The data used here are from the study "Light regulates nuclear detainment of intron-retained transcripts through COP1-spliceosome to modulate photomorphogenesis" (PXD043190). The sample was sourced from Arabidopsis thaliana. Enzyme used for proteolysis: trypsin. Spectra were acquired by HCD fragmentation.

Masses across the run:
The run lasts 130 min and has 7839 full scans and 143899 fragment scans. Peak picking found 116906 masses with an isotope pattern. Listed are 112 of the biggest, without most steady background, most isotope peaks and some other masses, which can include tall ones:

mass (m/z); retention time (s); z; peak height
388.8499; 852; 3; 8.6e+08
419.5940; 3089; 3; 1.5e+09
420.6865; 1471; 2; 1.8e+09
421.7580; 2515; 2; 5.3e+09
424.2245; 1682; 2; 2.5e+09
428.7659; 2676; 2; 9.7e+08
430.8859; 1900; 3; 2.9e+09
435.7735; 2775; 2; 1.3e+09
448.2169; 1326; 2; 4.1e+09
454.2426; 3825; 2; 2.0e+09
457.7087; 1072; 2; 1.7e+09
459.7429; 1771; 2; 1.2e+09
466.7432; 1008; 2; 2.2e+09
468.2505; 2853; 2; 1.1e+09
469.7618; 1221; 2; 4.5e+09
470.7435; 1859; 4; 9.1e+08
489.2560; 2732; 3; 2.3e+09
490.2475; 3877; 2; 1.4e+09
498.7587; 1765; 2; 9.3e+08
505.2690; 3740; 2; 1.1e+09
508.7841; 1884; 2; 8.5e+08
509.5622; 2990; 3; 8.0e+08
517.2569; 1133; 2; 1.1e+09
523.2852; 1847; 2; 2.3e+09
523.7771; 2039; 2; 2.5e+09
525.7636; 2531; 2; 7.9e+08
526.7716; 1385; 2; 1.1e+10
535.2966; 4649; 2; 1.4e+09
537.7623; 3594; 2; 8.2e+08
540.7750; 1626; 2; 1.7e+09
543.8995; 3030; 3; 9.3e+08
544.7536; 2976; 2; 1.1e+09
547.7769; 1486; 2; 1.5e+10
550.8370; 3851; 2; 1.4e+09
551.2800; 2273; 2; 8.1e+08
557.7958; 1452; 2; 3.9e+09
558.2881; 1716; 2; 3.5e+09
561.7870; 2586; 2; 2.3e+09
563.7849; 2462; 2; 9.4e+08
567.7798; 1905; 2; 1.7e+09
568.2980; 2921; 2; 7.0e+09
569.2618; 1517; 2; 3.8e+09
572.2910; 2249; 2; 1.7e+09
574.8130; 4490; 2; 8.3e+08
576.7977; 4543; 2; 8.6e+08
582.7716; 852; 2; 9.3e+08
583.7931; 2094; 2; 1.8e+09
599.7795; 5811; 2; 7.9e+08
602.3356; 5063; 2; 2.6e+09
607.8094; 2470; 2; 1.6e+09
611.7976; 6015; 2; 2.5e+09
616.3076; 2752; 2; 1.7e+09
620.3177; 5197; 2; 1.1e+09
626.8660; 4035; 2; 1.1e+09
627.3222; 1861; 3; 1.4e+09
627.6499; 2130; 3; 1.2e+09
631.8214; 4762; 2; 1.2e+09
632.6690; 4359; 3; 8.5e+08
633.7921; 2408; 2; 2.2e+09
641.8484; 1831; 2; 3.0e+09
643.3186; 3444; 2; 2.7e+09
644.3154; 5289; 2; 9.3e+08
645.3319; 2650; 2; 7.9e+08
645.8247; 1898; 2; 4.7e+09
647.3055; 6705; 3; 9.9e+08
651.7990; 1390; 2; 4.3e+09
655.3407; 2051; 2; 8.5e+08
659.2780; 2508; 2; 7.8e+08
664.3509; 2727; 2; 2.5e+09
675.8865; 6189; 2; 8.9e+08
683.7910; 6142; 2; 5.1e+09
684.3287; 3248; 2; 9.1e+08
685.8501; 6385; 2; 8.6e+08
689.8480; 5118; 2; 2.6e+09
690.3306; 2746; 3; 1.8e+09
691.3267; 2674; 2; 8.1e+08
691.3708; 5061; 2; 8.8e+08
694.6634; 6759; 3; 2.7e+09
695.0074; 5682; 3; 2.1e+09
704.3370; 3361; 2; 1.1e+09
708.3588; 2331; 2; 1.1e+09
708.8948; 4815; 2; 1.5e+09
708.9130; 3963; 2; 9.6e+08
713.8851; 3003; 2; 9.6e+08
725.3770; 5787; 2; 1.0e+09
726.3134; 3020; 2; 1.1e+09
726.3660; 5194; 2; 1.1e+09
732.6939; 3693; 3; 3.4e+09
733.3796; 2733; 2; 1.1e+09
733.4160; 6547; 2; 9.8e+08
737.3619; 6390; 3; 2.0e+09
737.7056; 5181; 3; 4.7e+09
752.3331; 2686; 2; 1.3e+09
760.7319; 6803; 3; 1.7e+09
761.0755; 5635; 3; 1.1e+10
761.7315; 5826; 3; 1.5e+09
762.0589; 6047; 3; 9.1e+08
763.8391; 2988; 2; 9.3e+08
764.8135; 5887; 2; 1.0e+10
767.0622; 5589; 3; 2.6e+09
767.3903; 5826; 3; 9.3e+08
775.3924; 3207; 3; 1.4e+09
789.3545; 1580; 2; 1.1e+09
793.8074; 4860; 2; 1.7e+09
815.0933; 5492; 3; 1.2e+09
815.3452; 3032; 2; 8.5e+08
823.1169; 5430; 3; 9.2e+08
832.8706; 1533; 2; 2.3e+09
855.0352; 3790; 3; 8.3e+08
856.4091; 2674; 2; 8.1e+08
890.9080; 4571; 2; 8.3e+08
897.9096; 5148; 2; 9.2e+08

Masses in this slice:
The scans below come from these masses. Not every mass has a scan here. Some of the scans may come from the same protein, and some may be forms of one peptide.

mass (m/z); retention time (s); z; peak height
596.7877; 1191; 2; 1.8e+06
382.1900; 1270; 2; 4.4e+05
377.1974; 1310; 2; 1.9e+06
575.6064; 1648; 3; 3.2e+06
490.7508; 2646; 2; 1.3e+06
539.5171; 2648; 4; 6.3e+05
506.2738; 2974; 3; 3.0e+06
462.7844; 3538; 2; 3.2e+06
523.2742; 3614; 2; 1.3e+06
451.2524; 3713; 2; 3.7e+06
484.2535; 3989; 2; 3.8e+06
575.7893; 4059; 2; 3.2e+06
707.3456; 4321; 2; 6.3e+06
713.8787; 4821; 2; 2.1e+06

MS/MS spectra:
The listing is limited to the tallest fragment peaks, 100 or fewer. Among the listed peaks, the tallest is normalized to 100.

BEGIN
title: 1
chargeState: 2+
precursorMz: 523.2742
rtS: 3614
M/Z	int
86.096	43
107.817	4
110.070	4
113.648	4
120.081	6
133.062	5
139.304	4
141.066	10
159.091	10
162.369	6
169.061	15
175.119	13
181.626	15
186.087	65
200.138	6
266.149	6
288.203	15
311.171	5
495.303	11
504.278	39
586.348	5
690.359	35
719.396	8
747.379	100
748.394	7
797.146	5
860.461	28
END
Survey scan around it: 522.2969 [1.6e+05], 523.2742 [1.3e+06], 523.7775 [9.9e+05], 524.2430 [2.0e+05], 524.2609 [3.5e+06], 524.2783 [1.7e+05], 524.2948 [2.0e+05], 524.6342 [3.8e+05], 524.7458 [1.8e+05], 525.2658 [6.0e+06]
Assignments: imm L/I = 86.096, imm W = 159.091, b2-17 = 169.061, y1 = 175.119, b2 = 186.087, y2 = 288.203, y4 = 504.278, y5 = 690.359, y6 = 747.379, y7 = 860.461
Peptide call: ANIGWSEIR - 0.99

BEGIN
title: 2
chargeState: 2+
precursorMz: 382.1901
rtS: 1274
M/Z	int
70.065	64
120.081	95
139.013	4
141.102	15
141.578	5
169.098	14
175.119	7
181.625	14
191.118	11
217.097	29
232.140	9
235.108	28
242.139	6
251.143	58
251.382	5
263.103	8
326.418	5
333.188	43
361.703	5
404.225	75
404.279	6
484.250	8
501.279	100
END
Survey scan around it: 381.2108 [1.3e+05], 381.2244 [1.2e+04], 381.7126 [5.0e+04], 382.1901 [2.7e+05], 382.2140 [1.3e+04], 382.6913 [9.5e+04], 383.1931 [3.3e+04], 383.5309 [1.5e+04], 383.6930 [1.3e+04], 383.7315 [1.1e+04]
Assignments: imm P = 70.065, imm F = 120.081, int(PA-28) = 141.102, int(PA) = 169.098, y1 = 175.119, y2 = 232.140, a2 = 235.108, y5-18^2 = 242.139, y5^2 = 251.143, b2 = 263.103, y3 = 333.188, y4 = 404.225, y5-17 = 484.250, y5 = 501.279
Peptide call: FDPATGR - 0.98

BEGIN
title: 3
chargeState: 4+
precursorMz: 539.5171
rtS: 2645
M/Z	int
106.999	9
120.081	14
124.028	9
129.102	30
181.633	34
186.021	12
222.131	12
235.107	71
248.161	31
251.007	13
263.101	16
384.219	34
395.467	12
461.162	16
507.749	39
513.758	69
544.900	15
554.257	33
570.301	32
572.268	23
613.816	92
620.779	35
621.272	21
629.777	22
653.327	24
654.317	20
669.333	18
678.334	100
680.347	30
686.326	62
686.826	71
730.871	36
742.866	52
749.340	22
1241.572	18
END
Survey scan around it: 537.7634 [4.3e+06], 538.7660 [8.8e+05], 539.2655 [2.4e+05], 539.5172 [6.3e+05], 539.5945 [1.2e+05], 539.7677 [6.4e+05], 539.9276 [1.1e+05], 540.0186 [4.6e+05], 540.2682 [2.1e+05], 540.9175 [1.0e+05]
Assignments: y1-18 = 129.102, y2 = 248.161, y8^2 = 507.749, b5-18 = 554.257, b5 = 572.268, y10-18^2 = 620.779, y10-17^2 = 621.272, y10^2 = 629.777, b6-18 = 653.327, b6-17 = 654.317, y11^2 = 686.326, y11^2 isotope = 686.826, y12^2 = 742.866, y6 = 749.340
Peptide call: QTVENVLIEDHKDQEETK - 0.90

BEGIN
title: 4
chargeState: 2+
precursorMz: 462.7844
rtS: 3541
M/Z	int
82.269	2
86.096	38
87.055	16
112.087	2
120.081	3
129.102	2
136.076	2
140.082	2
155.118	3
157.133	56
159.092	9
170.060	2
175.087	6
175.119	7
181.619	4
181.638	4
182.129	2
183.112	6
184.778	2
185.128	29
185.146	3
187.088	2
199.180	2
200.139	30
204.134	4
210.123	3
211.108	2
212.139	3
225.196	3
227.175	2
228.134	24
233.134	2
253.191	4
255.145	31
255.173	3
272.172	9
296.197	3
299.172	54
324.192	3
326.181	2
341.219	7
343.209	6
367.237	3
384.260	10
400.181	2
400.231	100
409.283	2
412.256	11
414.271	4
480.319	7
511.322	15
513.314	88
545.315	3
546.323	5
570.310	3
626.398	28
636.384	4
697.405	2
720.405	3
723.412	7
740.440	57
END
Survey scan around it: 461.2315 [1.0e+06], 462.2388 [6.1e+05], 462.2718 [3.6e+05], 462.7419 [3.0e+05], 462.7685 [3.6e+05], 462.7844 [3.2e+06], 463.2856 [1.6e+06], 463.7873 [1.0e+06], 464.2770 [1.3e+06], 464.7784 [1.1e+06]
Assignments: imm L/I = 86.096, imm N = 87.055, imm R-17 = 112.087, a2 = 157.133, y1 = 175.119, b2 = 185.128, int(LI-28) = 199.180, int(LN-28) = 200.139, int(LI) = 227.175, int(LN) = 228.134, y2-17 = 255.145, y2 = 272.172, b3 = 299.172, y3-17 = 326.181, int(LNL) = 341.219, y3 = 343.209, a4 = 384.260, y4 = 400.231, b4 = 412.256, y5 = 513.314, y6 = 626.398, y7-17 = 723.412, y7 = 740.440
Peptide call: ALNLIGAPR - 0.99

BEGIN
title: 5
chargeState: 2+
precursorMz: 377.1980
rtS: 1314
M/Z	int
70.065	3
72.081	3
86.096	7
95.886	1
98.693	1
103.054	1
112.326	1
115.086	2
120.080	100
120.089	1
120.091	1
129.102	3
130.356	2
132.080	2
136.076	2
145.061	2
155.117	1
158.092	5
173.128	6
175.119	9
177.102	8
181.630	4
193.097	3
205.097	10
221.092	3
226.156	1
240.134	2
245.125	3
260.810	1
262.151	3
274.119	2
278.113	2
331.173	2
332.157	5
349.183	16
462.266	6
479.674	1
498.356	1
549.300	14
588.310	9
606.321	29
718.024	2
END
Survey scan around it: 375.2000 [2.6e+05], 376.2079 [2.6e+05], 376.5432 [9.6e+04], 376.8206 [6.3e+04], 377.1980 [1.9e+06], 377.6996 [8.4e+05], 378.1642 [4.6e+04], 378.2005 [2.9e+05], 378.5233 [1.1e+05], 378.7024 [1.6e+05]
Assignments: imm L/I = 86.096, imm F = 120.080, int(GS) = 145.061, y1-17 = 158.092, y1 = 175.119, a2 = 177.102, b2 = 205.097, y2-17 = 245.125, y2 = 262.151, b3-18 = 274.119, y3-18 = 331.173, y3-17 = 332.157, y3 = 349.183, y4 = 462.266, y5 = 549.300, y6-18 = 588.310, y6 = 606.321
Peptide call: FGSISSR - 0.99

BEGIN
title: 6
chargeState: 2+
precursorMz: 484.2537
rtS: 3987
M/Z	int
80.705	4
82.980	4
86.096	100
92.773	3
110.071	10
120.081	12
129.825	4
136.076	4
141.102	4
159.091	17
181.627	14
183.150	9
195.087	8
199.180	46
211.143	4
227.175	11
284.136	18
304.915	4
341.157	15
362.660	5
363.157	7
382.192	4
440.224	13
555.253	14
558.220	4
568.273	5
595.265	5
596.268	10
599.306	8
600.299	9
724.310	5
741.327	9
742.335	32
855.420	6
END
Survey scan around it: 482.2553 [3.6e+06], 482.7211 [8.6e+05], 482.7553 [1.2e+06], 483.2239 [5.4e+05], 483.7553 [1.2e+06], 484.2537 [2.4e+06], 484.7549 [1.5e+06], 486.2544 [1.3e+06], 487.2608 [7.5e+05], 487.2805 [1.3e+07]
Assignments: imm L/I = 86.096, imm H = 110.071, imm W = 159.091, int(GH) = 195.087, a2 = 199.180, b2 = 227.175, y2 = 284.136, y3 = 341.157, y6-17^2 = 362.660, y4 = 440.224, y5 = 555.253, y6-17 = 724.310, y6 = 741.327
Peptide call: ILWDVGHQ - 0.99

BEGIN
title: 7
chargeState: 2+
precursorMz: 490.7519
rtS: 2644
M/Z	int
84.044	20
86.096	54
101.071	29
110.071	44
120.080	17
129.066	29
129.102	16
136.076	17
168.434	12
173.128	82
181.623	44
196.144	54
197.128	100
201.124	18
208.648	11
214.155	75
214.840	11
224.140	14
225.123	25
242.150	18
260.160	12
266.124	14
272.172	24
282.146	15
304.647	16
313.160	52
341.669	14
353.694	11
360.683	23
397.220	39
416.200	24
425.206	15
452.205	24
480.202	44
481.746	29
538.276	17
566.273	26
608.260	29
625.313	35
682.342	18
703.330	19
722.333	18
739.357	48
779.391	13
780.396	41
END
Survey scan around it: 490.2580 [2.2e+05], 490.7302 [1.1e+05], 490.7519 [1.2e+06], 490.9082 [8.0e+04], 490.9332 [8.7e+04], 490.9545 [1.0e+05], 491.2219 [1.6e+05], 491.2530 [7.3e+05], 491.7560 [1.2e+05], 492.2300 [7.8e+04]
Assignments: imm Q-17 = 84.044, imm L/I = 86.096, a1 = 101.071, imm H = 110.071, a2 = 214.155, b2-18 = 224.140, b2-17 = 225.123, b2 = 242.150, y2 = 260.160, int(HQ) = 266.124, b3-17 = 282.146, y5-17^2 = 304.647, y5^2 = 313.160, y6^2 = 341.669, y3 = 397.220, b8-18^2 = 416.200, b8^2 = 425.206, parent-18^2 = 481.746, b6-18 = 566.273, y5 = 625.313, b7-18 = 703.330, y7-17 = 722.333, y7 = 739.357
Peptide call: QIGGPMHQL - 0.99

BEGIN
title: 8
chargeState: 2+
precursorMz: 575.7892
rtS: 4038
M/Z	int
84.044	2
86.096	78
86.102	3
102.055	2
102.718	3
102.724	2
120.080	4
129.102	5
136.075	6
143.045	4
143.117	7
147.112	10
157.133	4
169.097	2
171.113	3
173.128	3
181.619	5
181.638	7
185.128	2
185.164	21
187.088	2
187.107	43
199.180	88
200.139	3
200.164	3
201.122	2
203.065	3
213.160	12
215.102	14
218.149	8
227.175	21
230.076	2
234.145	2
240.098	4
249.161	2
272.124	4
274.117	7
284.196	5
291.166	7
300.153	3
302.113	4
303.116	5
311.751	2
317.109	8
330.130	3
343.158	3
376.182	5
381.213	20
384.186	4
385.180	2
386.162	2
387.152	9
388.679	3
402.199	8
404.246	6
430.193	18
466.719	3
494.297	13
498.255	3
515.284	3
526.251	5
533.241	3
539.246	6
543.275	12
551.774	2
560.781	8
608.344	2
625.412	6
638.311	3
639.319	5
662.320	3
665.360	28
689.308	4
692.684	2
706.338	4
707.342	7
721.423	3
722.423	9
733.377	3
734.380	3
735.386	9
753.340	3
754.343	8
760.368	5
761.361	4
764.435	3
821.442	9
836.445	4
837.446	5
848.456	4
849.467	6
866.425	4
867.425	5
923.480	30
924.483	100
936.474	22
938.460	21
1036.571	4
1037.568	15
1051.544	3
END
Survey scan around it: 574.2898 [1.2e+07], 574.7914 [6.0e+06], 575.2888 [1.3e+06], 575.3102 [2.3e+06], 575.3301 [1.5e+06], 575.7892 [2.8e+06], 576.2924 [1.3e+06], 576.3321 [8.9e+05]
Assignments: imm L/I = 86.096, imm F = 120.080, y1-18 = 129.102, y1 = 147.112, a2 = 187.107, b2 = 215.102, y2 = 234.145, int(VDG) = 272.124, y3 = 291.166, b3 = 330.130, b4 = 387.152, y4 = 404.246, y6 = 608.344, y7 = 665.360, y8 = 764.435, y9 = 821.442, y10 = 936.474
Peptide call: DVDGVGGFIGSK - 0.99
Probable co-eluting peptide: IISDNILYAK/2 at m/z 575.33, with y2 = 218.149, b2 = 227.175, y3 = 381.213, y4 = 494.297, b5 = 543.275, y6 = 721.423, y7 = 836.445, y8 = 923.480, y9 = 1036.571

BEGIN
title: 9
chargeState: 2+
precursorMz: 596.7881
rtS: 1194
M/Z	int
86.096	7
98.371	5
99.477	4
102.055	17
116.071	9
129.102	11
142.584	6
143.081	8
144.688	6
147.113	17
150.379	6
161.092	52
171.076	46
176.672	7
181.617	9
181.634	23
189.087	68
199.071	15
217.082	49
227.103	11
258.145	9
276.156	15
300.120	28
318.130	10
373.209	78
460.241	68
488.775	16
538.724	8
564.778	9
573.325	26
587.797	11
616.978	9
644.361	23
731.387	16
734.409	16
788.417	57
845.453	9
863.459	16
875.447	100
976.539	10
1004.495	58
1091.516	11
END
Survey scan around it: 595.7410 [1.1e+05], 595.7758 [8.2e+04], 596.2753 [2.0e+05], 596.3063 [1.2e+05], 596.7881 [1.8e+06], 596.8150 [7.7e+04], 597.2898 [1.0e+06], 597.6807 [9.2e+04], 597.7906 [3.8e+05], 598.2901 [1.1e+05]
Assignments: imm L/I = 86.096, imm E = 102.055, y1-18 = 129.102, y1 = 147.113, a2 = 161.092, b2-18 = 171.076, b2 = 189.087, int(SE-18) = 199.071, int(SE) = 217.082, int(PE) = 227.103, y2-18 = 258.145, y2 = 276.156, b3-18 = 300.120, b3 = 318.130, y3 = 373.209, y4 = 460.241, y5 = 573.325, y6 = 644.361, y8 = 788.417, y9 = 875.447, y10 = 1004.495, y11 = 1091.516
Peptide call: TSESGSALSPEK - 0.99

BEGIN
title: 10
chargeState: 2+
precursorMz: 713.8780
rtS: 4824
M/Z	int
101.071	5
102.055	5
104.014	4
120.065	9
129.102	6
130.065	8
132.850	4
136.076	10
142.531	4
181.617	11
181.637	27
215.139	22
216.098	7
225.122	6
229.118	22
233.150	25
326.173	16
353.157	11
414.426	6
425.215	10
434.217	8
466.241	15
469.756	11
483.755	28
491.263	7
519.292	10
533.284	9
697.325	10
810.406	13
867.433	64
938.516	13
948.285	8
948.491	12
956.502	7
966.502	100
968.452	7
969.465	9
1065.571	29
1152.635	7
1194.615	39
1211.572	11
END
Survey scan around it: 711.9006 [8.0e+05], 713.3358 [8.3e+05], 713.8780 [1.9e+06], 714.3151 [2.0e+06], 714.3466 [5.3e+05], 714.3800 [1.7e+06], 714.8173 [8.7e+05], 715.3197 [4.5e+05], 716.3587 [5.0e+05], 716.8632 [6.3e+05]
Assignments: y1-18 = 102.055, y1 = 120.065, y2-18 = 215.139, b3 = 216.098, int(VE) = 229.118, y2 = 233.150, b4 = 353.157, b10-18^2 = 425.215, b10^2 = 434.217, b5 = 466.241, b11^2 = 483.755, b12^2 = 533.284, b8 = 697.325, b9 = 810.406, b10 = 867.433, b11-18 = 948.491, b11 = 966.502, b12 = 1065.571, b13 = 1194.615
Peptide call: TGGHLGSSLGVVELT - 0.99

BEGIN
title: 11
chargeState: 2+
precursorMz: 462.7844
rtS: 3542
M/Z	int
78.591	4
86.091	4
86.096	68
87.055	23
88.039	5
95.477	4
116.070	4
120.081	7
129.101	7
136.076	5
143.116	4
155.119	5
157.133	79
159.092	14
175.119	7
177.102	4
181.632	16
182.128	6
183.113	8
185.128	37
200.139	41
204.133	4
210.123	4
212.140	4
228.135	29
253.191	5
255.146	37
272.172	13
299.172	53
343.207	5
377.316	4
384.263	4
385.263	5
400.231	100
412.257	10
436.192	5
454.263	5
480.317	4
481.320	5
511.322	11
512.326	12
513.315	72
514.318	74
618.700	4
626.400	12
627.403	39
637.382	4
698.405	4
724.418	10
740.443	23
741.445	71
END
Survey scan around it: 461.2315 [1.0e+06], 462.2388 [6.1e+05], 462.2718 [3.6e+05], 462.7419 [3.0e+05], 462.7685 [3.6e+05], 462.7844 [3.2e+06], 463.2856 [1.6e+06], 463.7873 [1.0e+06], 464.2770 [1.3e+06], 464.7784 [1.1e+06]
Same precursor as scan 4 and at about the same time. Recurring here: scan 4's b4, y1, y2, y3, y4, y5, y6 and y7.
Assignments: imm L/I = 86.096, imm N = 87.055, a2 = 157.133, y1 = 175.119, b2 = 185.128, int(LN-28) = 200.139, int(LN) = 228.135, y2-17 = 255.146, y2 = 272.172, b3 = 299.172, y3 = 343.207, a4 = 384.263, y4 = 400.231, b4 = 412.257, y5 = 513.315, y6 = 626.400, y7 = 740.443
Peptide call: ALNLIGAPR - 0.99

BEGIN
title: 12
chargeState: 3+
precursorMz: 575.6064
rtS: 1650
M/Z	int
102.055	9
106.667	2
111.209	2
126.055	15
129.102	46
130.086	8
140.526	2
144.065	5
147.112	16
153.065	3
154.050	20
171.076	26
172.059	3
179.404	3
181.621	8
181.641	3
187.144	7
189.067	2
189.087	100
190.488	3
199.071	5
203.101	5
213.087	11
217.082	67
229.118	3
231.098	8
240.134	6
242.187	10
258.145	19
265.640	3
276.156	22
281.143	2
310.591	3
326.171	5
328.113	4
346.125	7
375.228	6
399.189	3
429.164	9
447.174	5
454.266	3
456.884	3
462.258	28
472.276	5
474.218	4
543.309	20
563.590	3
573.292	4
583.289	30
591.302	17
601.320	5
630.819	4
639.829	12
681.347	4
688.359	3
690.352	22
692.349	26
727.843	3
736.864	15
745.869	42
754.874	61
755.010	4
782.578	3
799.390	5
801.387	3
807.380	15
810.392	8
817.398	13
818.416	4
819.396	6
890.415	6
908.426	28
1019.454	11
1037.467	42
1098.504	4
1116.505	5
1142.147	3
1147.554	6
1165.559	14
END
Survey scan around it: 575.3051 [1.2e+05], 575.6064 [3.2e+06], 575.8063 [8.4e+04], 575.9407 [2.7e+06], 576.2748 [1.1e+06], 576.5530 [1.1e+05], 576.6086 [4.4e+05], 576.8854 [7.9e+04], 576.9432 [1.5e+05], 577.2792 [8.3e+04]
Assignments: imm E = 102.055, y1-18 = 129.102, y1-17 = 130.086, y1 = 147.112, a2 = 189.087, b2-18 = 199.071, int(ET-18) = 213.087, b2 = 217.082, int(VE) = 229.118, int(ET) = 231.098, int(LK) = 242.187, y2-18 = 258.145, y2 = 276.156, b3-18 = 328.113, b3 = 346.125, y3 = 375.228, b4-18 = 429.164, b4 = 447.174, y4 = 462.258, int(ETLK) = 472.276, int(KETD) = 474.218, y5-18 = 573.292, y10^2 = 583.289, y5 = 591.302, y11-18^2 = 630.819, y11^2 = 639.829, y12-18^2 = 681.347, b6 = 688.359, y12^2 = 690.352, y6 = 692.349, y13-18^2 = 745.869, y13^2 = 754.874, b7-18 = 799.390, y7 = 807.380, y14-18^2 = 810.392, b7 = 817.398, y14^2 = 819.396, y8-18 = 890.415, y8 = 908.426, y9-18 = 1019.454, y9 = 1037.467, b10-18 = 1116.505, y10-18 = 1147.554, y10 = 1165.559
Peptide call: SEETLKETDTESVEK - 0.99

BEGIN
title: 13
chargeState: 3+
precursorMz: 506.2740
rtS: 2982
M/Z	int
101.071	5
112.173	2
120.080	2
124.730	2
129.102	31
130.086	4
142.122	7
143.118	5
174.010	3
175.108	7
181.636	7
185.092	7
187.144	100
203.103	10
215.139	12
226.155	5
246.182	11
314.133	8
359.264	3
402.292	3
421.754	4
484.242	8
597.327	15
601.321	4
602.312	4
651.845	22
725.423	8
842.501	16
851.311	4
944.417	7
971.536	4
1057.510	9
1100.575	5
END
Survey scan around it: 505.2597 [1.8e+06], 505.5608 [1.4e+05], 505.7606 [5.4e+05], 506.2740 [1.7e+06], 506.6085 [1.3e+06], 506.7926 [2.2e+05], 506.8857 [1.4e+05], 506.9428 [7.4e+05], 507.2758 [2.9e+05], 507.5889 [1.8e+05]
Assignments: int(TT-28) = 175.108, int(TT-18) = 185.092, a2 = 187.144, int(TT) = 203.103, b2 = 215.139, int(PK) = 226.155, y2 = 246.182, y3 = 359.264, y7^2 = 421.754, int(EEPK) = 484.242, int(PKEEI) = 597.327, y10^2 = 601.321, y11^2 = 651.845, int(PKEEIK) = 725.423, y7 = 842.501, y8 = 971.536, y9 = 1100.575
Peptide call: TITTEEPKEEIKV - 0.99

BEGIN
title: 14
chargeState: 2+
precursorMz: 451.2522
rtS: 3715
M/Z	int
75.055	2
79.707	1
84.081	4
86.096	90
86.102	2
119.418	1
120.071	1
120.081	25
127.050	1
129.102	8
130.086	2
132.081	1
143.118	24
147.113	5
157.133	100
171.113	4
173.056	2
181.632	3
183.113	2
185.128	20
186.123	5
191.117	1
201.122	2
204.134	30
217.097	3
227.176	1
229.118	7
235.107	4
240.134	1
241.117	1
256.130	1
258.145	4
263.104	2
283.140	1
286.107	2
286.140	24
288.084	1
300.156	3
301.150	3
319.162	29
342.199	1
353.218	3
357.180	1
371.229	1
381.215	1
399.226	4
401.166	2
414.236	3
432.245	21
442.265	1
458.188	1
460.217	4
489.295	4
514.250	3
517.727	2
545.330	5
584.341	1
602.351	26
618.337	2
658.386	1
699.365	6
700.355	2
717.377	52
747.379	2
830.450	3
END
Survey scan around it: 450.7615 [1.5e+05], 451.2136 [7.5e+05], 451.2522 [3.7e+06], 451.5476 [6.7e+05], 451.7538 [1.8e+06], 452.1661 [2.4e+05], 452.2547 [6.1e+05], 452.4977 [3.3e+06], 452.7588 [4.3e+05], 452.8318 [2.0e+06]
Assignments: imm K-17 = 84.081, imm L/I = 86.096, y1-18 = 129.102, y1-17 = 130.086, int(GL-28) = 143.118, y1 = 147.113, a2 = 157.133, int(GL) = 171.113, int(DG) = 173.056, b2 = 185.128, y2-18 = 186.123, int(LD-28) = 201.122, y2 = 204.134, int(LL) = 227.176, int(LD) = 229.118, int(LDG) = 286.140, b3 = 300.156, y3-18 = 301.150, y3 = 319.162, int(LLD) = 342.199, b4 = 357.180, int(LDGL) = 399.226, y4-18 = 414.236, y4 = 432.245, y5 = 545.330, y6-18 = 584.341, y6 = 602.351, y7-18 = 699.365, y7-17 = 700.355, y7 = 717.377
Peptide call: ALDGLLDGK - 0.99

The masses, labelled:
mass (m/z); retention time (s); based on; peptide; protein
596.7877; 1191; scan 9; TSESGSALSPEK; Neurofilament protein-like protein (F4J9K9)
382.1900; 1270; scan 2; FDPATGR; DXS
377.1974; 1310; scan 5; FGSISSR; hypothetical protein (A0A7G2FEX7)
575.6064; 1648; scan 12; SEETLKETDTESVEK; Neurofilament protein-like protein (F4J9K9)
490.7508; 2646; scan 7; QIGGPMHQL; DXS
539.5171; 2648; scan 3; QTVENVLIEDHKDQEETK; Neurofilament protein-like protein (F4J9K9)
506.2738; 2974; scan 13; TITTEEPKEEIKV; Neurofilament protein-like protein (F4J9K9)
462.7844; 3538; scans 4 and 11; ALNLIGAPR; DXS
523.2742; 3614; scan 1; ANIGWSEIR; hypothetical protein (A0A7G2FEX7)
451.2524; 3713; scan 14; ALDGLLDGK; DXS
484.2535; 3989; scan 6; ILWDVGHQ; DXS
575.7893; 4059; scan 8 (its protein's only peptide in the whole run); DVDGVGGFIGSK; hypothetical protein (A0A654F6U1) (rests on one peptide)
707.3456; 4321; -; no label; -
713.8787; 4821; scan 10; TGGHLGSSLGVVELT; DXS

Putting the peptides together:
- Scans 1 and 5: 2 peptides of hypothetical protein (AT9943_LOCUS19267, A0A7G2FEX7). These scans cover residues 10-18 and 41-47 of its 788 residues.
- Scans 2, 4, 6, 7, 10, 11 and 14: 6 peptides of 1-deoxy-D-xylulose-5-phosphate synthase, chloroplastic (DXS, Q38854). These scans cover residues 112-126, 140-147, 293-301, 384-390, 661-669 and 705-713 of its 717 residues.
- Scans 3, 9, 12 and 13: 4 peptides of Neurofilament protein-like protein (At3g05900, F4J9K9). These scans cover residues 132-149, 481-492, 571-585 and 661-673 of its 673 residues.